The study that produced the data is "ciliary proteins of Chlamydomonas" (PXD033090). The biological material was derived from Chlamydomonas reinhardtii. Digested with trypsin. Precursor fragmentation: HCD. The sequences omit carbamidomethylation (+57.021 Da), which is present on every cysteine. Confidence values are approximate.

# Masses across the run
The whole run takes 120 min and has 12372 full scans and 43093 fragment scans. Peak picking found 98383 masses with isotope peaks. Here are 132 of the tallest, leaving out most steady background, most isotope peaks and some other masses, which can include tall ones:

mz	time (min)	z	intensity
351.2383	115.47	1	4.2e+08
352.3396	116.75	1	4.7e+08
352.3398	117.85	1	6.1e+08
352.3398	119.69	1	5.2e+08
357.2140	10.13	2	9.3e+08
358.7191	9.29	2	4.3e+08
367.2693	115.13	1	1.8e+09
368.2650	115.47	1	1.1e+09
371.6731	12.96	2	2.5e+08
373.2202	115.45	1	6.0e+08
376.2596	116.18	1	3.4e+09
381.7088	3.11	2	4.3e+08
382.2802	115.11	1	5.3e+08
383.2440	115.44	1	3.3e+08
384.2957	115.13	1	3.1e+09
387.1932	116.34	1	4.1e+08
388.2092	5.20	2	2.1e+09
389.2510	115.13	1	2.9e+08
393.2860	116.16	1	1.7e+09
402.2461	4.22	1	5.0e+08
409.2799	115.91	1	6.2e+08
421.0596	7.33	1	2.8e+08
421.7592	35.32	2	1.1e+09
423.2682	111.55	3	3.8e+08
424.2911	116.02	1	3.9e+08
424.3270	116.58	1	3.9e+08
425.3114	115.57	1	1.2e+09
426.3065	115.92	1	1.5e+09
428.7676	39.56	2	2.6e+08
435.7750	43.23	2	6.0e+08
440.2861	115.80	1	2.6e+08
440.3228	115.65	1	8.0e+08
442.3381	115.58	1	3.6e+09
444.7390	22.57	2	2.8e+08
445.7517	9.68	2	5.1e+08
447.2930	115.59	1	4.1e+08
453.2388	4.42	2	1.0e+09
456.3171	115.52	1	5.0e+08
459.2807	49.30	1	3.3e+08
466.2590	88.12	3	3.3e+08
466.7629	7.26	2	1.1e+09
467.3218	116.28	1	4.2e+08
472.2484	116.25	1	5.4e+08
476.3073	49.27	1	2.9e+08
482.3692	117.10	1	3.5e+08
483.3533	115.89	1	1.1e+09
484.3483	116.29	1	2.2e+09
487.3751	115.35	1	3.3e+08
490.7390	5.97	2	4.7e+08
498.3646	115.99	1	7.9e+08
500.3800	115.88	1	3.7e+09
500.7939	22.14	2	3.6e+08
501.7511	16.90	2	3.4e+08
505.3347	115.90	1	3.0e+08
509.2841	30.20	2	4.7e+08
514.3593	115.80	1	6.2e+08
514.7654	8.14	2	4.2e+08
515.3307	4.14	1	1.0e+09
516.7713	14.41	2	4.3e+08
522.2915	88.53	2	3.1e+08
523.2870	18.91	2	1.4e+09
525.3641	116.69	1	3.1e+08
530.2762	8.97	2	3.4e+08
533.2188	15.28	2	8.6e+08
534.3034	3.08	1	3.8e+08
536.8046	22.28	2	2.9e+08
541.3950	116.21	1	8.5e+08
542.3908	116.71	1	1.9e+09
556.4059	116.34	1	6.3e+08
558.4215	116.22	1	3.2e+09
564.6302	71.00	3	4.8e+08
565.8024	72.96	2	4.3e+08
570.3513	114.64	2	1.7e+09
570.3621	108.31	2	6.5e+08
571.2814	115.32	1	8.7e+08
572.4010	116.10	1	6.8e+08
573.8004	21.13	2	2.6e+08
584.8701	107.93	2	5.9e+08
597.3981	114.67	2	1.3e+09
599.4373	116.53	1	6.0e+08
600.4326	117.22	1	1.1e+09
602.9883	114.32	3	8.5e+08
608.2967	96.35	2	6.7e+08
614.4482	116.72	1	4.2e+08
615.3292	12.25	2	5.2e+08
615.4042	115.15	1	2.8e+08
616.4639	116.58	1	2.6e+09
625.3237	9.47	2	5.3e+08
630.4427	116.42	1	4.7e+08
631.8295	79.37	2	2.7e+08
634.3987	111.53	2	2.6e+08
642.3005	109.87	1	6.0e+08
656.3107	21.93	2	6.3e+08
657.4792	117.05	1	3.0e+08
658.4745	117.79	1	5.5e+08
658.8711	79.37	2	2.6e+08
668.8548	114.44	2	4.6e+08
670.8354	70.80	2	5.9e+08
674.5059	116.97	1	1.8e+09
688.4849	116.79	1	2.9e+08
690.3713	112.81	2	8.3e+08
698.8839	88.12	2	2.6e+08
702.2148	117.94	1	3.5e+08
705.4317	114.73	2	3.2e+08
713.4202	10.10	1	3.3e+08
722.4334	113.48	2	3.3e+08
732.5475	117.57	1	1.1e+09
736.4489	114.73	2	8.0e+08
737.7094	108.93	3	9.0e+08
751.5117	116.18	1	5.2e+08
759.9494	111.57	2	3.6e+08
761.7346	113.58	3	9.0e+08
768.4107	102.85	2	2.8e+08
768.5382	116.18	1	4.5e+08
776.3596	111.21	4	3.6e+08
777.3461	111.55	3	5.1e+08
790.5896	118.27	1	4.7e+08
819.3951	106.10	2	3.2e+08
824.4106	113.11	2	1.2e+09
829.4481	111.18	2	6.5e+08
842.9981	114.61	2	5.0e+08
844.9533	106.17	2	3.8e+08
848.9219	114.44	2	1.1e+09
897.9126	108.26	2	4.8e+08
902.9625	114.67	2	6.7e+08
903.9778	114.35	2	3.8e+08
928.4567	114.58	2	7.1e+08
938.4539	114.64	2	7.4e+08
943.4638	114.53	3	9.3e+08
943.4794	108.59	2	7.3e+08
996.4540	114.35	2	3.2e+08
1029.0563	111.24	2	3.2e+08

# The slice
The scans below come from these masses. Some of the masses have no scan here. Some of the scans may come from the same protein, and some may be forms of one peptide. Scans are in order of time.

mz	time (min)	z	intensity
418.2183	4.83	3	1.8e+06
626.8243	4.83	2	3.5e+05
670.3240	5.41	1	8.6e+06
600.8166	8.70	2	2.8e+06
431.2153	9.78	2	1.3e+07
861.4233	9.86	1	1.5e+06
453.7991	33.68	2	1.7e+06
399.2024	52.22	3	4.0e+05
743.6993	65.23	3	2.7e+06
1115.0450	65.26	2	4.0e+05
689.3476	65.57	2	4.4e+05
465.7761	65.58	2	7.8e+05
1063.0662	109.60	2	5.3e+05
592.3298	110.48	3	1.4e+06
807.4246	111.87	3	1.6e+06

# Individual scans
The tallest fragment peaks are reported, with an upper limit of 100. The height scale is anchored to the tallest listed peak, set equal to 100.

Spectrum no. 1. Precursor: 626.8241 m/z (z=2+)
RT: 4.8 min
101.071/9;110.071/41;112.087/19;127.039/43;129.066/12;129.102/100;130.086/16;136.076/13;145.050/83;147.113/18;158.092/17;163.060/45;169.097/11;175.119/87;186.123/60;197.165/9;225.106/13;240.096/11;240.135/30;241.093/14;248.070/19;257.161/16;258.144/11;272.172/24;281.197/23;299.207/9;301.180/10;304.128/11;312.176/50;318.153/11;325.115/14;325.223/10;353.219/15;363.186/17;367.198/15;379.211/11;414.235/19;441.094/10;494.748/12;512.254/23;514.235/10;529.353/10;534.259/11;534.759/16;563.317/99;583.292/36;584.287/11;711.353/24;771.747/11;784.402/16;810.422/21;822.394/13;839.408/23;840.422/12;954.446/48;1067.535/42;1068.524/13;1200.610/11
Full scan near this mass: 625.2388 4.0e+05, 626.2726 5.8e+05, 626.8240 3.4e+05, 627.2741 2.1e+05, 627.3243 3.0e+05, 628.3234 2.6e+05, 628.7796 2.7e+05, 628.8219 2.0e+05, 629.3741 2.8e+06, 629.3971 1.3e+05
Suggested sequence: GKLDQQAAEHR
Reliability: 0.99
Alternative assignments: none close
Peaks accounted for:
Q immonium: 101.071
H immonium: 110.071
R-NH3 immonium: 112.087
y1-NH3: 158.092
b2-NH3: 169.097
y1: 175.119
b2: 186.123
b3-H2O: 281.197
b3: 299.207
y2: 312.176
b4: 414.235
y4: 512.254
y9++: 534.259
y5: 583.292
y6: 711.353
y7-NH3: 822.394
y7: 839.408
y8: 954.446
y9: 1067.535

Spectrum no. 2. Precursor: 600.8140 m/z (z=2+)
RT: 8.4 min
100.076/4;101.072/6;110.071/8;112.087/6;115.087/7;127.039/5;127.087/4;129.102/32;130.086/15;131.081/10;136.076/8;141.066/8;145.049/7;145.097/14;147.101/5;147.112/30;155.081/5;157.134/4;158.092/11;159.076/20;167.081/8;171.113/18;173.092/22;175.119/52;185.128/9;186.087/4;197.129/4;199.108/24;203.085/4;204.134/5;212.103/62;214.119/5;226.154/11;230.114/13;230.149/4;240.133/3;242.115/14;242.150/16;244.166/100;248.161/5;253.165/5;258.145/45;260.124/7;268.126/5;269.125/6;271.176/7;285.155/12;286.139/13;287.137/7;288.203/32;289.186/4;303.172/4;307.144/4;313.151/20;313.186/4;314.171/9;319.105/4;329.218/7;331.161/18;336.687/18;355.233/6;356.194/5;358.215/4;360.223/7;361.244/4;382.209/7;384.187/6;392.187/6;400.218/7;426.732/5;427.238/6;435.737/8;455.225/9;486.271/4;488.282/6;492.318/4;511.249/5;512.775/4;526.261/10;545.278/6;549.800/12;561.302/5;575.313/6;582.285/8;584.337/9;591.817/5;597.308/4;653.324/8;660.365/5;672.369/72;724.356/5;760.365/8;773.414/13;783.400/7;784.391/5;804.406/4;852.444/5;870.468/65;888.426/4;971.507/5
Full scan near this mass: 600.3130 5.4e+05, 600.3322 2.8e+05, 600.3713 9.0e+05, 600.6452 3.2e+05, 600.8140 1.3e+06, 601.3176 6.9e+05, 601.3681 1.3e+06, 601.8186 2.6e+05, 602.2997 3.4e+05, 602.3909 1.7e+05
Suggested sequence: ASATPTPSGAAAAK
Reliability: 0.99
Alternative assignments: none close
Peaks accounted for:
y1-H2O: 129.102
y1-NH3: 130.086
a2: 131.081
b2-H2O: 141.066
y1: 147.112
b2: 159.076
b3-H2O: 212.103
int(AAA): 214.119
b3: 230.114
int(PSG): 242.115
int(SAT): 260.124
int(TPS-H2O): 268.126
y3-H2O: 271.176
int(AAAA): 285.155
int(TPS): 286.139
int(SGAA): 287.137
y3: 289.186
b4-H2O: 313.151
b4: 331.161
y8++: 336.687
y4: 360.223
int(PSGAA): 384.187
y10-H2O++: 426.732
y10++: 435.737
int(PSGAAA): 455.225
y6: 488.282
b6-H2O: 511.249
y12-H2O++: 512.775
y7: 575.313
y8: 672.369
y9: 773.414
y10: 870.468
y11: 971.507

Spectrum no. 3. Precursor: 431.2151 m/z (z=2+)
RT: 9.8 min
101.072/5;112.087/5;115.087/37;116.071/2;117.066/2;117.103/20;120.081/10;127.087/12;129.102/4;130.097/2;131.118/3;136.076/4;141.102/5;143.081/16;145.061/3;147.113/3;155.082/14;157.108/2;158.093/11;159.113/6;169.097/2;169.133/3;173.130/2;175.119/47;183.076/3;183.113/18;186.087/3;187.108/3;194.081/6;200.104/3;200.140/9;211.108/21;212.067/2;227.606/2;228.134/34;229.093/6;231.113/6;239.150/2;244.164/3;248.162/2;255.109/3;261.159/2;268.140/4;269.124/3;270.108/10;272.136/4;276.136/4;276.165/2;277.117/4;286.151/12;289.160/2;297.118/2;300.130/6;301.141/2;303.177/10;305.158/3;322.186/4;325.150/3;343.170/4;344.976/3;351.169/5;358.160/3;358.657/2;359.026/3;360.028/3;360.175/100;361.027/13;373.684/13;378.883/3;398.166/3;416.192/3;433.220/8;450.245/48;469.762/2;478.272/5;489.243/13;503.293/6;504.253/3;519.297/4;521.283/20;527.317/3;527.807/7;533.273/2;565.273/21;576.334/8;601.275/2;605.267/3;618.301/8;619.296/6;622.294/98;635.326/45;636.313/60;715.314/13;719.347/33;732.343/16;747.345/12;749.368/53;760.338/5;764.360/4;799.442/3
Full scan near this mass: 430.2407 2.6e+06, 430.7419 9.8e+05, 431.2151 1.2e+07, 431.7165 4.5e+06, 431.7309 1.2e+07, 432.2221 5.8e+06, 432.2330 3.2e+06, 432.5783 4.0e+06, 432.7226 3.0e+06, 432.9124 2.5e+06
Suggested sequence: AAPGDQFR
Reliability: 0.99
Alternative assignments: none close
Peaks accounted for:
Q immonium: 101.072
R-NH3 immonium: 112.087
a2: 115.087
F immonium: 120.081
int(PG-CO): 127.087
int(AP-CO): 141.102
b2: 143.081
int(PG): 155.082
y1-H2O: 157.108
y1-NH3: 158.093
int(AP): 169.097
y1: 175.119
int(PGD): 270.108
int(QF): 276.136
y2-NH3: 305.158
y2: 322.186
y6-H2O++: 351.169
y6++: 360.175
int(PGDQ): 398.166
y3-NH3: 433.220
y3: 450.245
y4: 565.273
y5-NH3: 605.267
y5: 622.294
y6: 719.347

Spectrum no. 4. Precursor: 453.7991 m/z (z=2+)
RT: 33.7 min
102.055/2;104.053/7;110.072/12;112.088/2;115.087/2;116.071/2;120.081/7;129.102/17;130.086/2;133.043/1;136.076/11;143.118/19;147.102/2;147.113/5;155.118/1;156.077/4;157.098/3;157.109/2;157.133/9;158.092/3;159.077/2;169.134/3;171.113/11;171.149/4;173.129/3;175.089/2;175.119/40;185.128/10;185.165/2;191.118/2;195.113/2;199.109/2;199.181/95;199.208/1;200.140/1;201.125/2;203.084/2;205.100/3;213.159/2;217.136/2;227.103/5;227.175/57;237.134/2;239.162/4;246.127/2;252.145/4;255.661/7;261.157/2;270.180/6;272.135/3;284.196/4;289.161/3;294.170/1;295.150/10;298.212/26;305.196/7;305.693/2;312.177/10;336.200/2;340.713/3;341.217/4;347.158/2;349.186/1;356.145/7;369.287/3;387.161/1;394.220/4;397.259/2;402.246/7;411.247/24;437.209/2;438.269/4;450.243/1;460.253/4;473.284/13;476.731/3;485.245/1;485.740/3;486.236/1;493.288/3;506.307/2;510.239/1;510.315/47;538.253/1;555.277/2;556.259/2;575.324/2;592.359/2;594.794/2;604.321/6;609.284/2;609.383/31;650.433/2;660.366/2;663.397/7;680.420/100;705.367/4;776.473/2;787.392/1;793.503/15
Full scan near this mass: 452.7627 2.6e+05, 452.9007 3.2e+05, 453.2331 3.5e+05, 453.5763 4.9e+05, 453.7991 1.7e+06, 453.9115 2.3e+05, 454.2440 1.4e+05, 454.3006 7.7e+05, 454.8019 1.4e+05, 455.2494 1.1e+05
Suggested sequence: LLAVVVHR
Reliability: 0.99
Alternative assignments: none close
Peaks accounted for:
H immonium: 110.072
R-NH3 immonium: 112.088
int(AV-CO): 143.118
y1-H2O: 157.109
int(LA-CO): 157.133
y1-NH3: 158.092
int(AV): 171.113
y1: 175.119
int(LA): 185.128
a2: 199.181
b2: 227.175
int(VH): 237.134
y4++: 255.661
int(AVV): 270.180
int(LAV): 284.196
y2-H2O: 294.170
y2-NH3: 295.150
b3: 298.212
y5++: 305.196
y2: 312.177
int(VVH): 336.200
y6++: 340.713
y3-NH3: 394.220
y7++: 397.259
y3: 411.247
y4-NH3: 493.288
y4: 510.315
y5-NH3: 592.359
y5: 609.383
y6-NH3: 663.397
y6: 680.420
y7-NH3: 776.473
y7: 793.503

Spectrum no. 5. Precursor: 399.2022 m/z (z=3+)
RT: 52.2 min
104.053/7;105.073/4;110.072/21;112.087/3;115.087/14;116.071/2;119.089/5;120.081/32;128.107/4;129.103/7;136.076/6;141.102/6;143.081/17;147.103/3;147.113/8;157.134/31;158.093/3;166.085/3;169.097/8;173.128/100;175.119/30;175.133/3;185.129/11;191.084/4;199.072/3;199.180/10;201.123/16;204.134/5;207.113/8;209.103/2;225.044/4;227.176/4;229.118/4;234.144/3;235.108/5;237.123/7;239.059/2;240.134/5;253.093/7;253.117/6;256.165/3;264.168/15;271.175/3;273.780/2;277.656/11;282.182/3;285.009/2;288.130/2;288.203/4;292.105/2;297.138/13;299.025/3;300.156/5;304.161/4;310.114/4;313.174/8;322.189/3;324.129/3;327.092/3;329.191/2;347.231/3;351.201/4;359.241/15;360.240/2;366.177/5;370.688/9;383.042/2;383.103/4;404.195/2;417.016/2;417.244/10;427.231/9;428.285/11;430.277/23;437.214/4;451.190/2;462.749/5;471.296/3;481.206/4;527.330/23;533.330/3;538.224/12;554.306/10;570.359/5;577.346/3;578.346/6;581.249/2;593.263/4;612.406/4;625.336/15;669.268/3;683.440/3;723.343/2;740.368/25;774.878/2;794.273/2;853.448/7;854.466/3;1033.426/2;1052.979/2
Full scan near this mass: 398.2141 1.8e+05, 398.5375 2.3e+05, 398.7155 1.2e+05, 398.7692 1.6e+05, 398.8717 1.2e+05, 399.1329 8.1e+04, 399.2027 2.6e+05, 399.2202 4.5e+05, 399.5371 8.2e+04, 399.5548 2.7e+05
Suggested sequence: DLHDGMPAALR
Reliability: 0.99
Alternative assignments: none close
Peaks accounted for:
M immonium: 104.053
H immonium: 110.072
R-NH3 immonium: 112.087
y1-NH3: 158.093
y1: 175.119
a2: 201.123
b2: 229.118
int(PAA): 240.134
int(AAL): 256.165
y5++: 264.168
y2-NH3: 271.175
y2: 288.203
int(HDG): 310.114
y3: 359.241
b3: 366.177
y4: 430.277
b4: 481.206
y5: 527.330
b5: 538.224
b6: 669.268
Further peaks fit a co-eluting peptide: SLAAIDAHLER, 3+, precursor 399.22. Ions: y2 304.161, y3 417.244, y4 554.306, y6 740.368, y7 853.448

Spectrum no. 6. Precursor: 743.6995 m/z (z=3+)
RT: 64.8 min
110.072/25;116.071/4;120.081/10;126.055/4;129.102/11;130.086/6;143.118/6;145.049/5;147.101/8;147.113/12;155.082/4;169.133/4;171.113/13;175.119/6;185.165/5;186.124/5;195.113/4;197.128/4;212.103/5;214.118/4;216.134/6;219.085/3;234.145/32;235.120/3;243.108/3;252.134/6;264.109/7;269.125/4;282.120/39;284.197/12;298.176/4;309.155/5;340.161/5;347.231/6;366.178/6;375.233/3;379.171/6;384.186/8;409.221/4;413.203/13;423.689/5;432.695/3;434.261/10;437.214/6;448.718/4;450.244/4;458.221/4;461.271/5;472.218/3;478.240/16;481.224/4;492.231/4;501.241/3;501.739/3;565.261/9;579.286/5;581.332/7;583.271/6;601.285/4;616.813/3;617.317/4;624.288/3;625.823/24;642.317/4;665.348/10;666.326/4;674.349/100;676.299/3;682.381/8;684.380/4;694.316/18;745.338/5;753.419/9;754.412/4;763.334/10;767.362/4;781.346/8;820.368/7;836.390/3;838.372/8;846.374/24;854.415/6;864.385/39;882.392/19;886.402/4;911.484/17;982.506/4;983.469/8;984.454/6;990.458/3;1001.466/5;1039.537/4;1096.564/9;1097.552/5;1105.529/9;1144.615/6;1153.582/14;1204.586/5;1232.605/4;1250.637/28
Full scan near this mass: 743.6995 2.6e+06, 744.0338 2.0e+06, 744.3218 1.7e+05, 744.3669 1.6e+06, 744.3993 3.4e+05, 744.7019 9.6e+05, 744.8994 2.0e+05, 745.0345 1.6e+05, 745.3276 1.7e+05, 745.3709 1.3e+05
Suggested sequence: SGHPVTDSTPPGGGAGTATFSISK
Reliability: 0.99
Alternative assignments: none close
Peaks accounted for:
H immonium: 110.072
F immonium: 120.081
y1-H2O: 129.102
y1-NH3: 130.086
y1: 147.113
int(PG): 155.082
int(PV-CO): 169.133
int(PP): 195.113
int(PV): 197.128
int(PGG): 212.103
y2-H2O: 216.134
y2: 234.145
int(HP): 235.120
int(GGGA): 243.108
int(PPG): 252.134
b3-H2O: 264.109
int(PGGG): 269.125
b3: 282.120
int(PVT): 298.176
int(PPGG): 309.155
int(PGGGA): 340.161
y3: 347.231
int(PPGGG): 366.178
b4: 379.171
int(PVTD): 413.203
b9-H2O++: 432.695
y4: 434.261
int(PPGGGA): 437.214
a5: 450.244
b5: 478.240
b10-H2O++: 481.224
b6: 579.286
y5: 581.332
int(PVTDST): 601.285
y14-H2O++: 616.813
y14-NH3++: 617.317
b14++: 624.288
y14++: 625.823
y6-NH3: 665.348
a7: 666.326
y15++: 674.349
b7-H2O: 676.299
y6: 682.381
b7: 694.316
y7: 753.419
b8-H2O: 763.334
b8: 781.346
b9-H2O: 864.385
b9: 882.392
y9: 911.484
y10: 982.506
y11: 1039.537
y12: 1096.564
y13: 1153.582
y14: 1250.637

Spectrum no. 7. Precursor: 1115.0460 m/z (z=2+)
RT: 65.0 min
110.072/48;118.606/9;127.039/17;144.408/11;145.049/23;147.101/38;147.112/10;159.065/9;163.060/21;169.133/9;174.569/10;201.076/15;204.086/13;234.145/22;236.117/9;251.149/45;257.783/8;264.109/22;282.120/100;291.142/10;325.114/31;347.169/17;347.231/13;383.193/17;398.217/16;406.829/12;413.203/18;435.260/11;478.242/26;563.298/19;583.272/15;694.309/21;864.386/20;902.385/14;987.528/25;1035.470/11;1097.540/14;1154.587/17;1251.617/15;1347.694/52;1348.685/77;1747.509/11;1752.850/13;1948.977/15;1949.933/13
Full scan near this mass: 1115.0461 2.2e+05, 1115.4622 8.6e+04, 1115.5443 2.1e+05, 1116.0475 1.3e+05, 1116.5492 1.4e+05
Same neutral mass as scan 6, at another charge and at about the same time. The peaks in common include scan 6's b3, b5, b7, y1, y2 and y3.
Suggested sequence: SGHPVTDSTPPGGGAGTATFSISK
Reliability: 0.90
Alternative assignments: none close
Peaks accounted for:
H immonium: 110.072
y1: 147.112
y2: 234.145
b3-H2O: 264.109
b3: 282.120
y3: 347.231
int(STPP): 383.193
int(PVTD): 413.203
b5: 478.242
b7: 694.309
b9-H2O: 864.386
y15: 1347.694
y15 13C: 1348.685

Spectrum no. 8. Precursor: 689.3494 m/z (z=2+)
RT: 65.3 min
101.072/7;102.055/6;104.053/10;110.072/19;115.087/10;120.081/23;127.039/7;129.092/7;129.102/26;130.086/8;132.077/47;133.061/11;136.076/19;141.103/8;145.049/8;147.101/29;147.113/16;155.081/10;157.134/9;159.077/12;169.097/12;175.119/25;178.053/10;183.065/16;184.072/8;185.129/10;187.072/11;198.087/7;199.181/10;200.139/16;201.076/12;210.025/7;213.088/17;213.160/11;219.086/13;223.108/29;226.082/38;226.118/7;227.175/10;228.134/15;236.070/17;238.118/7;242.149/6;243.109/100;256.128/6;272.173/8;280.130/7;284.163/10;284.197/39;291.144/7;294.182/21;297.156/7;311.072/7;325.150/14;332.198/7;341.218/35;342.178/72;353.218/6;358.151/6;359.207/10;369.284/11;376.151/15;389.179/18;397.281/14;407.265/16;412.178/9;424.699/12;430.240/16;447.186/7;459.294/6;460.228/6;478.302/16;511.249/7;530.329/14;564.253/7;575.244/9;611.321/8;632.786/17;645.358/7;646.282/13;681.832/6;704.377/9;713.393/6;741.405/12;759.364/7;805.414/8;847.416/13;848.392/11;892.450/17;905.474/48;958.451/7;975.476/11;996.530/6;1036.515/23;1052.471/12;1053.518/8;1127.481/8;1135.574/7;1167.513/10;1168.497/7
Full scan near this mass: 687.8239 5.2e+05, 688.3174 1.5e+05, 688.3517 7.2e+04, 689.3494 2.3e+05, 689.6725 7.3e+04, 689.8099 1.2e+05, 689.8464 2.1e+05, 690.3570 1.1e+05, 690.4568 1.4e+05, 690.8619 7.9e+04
Suggested sequence: NQVMPYDAQALK
Reliability: 0.99
Alternative assignments: none close
Peaks accounted for:
Q immonium: 101.072
M immonium: 104.053
y1-H2O: 129.102
y1-NH3: 130.086
Y immonium: 136.076
y1: 147.113
b2-NH3: 226.082
b2: 243.109
b3-NH3: 325.150
b3: 342.178
int(PYD): 376.151
int(PYDA): 447.186
y4: 459.294
y5: 530.329
int(PYDAQ): 575.244
y6: 645.358
int(PYDAQA): 646.282
y8: 905.474
y9: 1036.515
y10: 1135.574

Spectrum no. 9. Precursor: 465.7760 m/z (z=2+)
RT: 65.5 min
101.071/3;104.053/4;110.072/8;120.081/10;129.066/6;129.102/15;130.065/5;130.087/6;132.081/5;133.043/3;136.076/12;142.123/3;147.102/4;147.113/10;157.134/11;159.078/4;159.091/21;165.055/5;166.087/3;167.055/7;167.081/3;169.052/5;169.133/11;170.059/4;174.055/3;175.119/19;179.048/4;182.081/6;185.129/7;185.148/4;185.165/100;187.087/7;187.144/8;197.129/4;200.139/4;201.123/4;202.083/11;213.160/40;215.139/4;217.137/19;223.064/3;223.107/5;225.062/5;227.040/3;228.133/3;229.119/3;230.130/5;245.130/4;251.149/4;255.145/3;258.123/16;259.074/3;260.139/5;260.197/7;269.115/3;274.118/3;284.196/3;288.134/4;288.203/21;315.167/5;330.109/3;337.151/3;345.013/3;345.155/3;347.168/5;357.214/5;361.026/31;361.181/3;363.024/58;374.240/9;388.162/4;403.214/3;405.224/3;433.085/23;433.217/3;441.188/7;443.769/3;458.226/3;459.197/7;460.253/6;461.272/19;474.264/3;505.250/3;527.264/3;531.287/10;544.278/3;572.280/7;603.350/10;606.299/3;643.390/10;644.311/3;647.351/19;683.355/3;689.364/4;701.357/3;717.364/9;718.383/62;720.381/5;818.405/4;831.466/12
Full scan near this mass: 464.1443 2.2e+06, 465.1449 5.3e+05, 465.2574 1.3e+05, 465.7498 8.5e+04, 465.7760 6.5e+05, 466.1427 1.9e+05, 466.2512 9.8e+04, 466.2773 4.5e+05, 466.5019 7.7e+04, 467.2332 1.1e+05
Suggested sequence: VLAWSNIK
Reliability: 0.99
Alternative assignments: none close
Peaks accounted for:
y1-H2O: 129.102
y1-NH3: 130.087
y1: 147.113
W immonium: 159.091
a2: 185.165
b2: 213.160
y2: 260.197
b3: 284.196
int(SNI): 315.167
int(AWS): 345.155
y3-NH3: 357.214
y3: 374.240
int(WSN): 388.162
int(AWSN): 459.197
y4: 461.272
y5: 647.351
y6-NH3: 701.357
y6: 718.383
y7: 831.466

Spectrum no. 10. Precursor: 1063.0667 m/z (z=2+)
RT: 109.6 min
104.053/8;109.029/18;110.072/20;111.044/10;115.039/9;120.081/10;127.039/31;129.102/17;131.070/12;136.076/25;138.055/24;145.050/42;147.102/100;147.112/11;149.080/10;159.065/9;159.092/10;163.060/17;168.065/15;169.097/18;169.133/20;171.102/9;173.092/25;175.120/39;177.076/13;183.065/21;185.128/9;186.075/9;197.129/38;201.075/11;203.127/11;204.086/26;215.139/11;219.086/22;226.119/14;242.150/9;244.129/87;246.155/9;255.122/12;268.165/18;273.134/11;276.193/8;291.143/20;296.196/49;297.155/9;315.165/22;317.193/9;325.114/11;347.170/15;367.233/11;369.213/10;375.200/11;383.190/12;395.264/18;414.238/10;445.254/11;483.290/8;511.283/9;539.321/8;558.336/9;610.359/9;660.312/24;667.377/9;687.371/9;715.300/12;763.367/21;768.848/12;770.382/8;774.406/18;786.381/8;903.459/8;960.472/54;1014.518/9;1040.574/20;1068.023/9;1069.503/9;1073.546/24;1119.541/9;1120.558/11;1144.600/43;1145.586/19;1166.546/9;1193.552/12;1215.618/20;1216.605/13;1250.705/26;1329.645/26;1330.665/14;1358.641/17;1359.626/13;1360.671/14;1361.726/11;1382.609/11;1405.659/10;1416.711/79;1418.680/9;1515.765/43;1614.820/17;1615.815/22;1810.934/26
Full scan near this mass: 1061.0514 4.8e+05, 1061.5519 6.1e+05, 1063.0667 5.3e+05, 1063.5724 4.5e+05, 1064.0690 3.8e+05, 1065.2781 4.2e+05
Suggested sequence: TAAAPVVVSNAALGESELQAAR
Reliability: 0.99
Alternative assignments: none close
Peaks accounted for:
b2: 173.092
y1: 175.120
b3-H2O: 226.119
int(ALG): 242.150
b3: 244.129
y2: 246.155
int(APV): 268.165
int(PVV): 296.196
b4-H2O: 297.155
b4: 315.165
y3: 317.193
int(APVV): 367.233
int(PVVV): 395.264
y4: 445.254
a6: 483.290
b6: 511.283
y5: 558.336
b7: 610.359
y6: 687.371
y7: 774.406
y8: 903.459
y9: 960.472
y10: 1073.546
y11: 1144.600
y12: 1215.618
y14: 1416.711
y15: 1515.765
y16: 1614.820
y16 13C: 1615.815
y18: 1810.934

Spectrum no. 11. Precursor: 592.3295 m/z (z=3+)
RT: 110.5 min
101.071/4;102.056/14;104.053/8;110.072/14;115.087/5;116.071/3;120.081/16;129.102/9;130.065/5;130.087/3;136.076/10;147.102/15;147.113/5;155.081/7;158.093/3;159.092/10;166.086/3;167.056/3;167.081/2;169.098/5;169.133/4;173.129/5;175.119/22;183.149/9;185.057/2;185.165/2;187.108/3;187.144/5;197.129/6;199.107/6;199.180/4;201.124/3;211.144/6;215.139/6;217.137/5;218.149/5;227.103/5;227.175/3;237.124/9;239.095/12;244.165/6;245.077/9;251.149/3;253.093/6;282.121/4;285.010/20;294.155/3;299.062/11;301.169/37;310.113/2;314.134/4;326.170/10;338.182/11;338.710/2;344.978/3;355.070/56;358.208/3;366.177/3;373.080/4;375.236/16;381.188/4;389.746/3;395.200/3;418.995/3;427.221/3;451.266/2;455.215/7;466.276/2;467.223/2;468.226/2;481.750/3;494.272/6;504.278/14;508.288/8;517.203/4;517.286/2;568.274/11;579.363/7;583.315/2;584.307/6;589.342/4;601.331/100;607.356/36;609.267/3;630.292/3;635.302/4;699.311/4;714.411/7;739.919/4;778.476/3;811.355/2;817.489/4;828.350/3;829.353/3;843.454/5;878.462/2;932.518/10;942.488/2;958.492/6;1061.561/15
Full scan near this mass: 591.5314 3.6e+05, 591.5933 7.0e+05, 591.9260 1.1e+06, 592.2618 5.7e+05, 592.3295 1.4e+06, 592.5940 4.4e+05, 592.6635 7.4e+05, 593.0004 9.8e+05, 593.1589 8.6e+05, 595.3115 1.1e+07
Suggested sequence: ILSHGVPLDELPESLR
Reliability: 0.99
Alternative assignments: none close
Peaks accounted for:
E immonium: 102.056
H immonium: 110.072
y1-NH3: 158.093
int(VP-CO): 169.133
int(LS-CO): 173.129
y1: 175.119
int(PL-CO): 183.149
int(VP): 197.129
int(PE-CO): 199.107
a2: 199.180
int(LS): 201.124
int(PL): 211.144
int(PE): 227.103
b2: 227.175
int(DE): 245.077
int(SHG): 282.121
int(HGV): 294.155
y5++: 301.169
int(PES): 314.134
int(PLD): 326.170
y3-NH3: 358.208
y3: 375.236
int(SHGV): 381.188
int(LPES): 427.221
b4: 451.266
int(PLDE): 455.215
y4: 504.278
b5: 508.288
a6: 579.363
y5-H2O: 583.315
y5-NH3: 584.307
b6-H2O: 589.342
y5: 601.331
b6: 607.356
y6: 714.411
b8: 817.489
y7: 843.454
b9: 932.518
y8: 958.492
b10: 1061.561
Further peaks fit a co-eluting peptide: TYDHLWEEMTEYR, 3+, precursor 591.59. Ions: y2 338.182, y3 467.223, b4 517.203, y4 568.274, b5 630.292, y5 699.311, y6 828.350

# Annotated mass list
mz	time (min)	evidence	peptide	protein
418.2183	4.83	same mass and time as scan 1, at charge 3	GKLDQQAAEHR	Uncharacterized protein (A0A2K3E846)
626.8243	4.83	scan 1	GKLDQQAAEHR	Uncharacterized protein (A0A2K3E846)
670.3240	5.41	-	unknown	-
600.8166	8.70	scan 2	ASATPTPSGAAAAK	EF-hand domain-containing protein (A0A2K3DV58)
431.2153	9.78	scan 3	AAPGDQFR	VWFA domain-containing protein (A0A2K3DGS4)
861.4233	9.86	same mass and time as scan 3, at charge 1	AAPGDQFR	VWFA domain-containing protein (A0A2K3DGS4)
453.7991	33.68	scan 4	LLAVVVHR	EF-hand domain-containing protein (A0A2K3DV58)
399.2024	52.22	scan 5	DLHDGMPAALR	Uncharacterized protein (A0A2K3E846)
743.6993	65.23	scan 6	SGHPVTDSTPPGGGAGTATFSISK	VWFA domain-containing protein (A0A2K3DGS4)
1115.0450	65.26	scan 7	SGHPVTDSTPPGGGAGTATFSISK	VWFA domain-containing protein (A0A2K3DGS4)
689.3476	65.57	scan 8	NQVMPYDAQALK	Uncharacterized protein (A0A2K3E846)
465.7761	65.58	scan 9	VLAWSNIK	Uncharacterized protein (A0A2K3E846)
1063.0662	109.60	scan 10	TAAAPVVVSNAALGESELQAAR	EF-hand domain-containing protein (A0A2K3DV58)
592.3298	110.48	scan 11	ILSHGVPLDELPESLR	Uncharacterized protein (A0A2K3E846)
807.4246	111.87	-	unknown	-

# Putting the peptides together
- Scans 1, 5, 8, 9 and 11: 5 peptides of Uncharacterized protein (CHLRE_01g052150v5, A0A2K3E846). These scans cover residues 13-24, 113-123, 309-335 and 347-354 of its 1064 residues.
- Scans 2, 4 and 10: 3 peptides of EF-hand domain-containing protein (CHLRE_03g144607v5, A0A2K3DV58). These scans cover residues 1067-1080, 1545-1566 and 1572-1579 of its 1933 residues.
- Scans 3, 6 and 7: 2 peptides of VWFA domain-containing protein (CHLRE_08g364300v5, A0A2K3DGS4). These scans cover residues 175-182 and 241-264 of its 770 residues.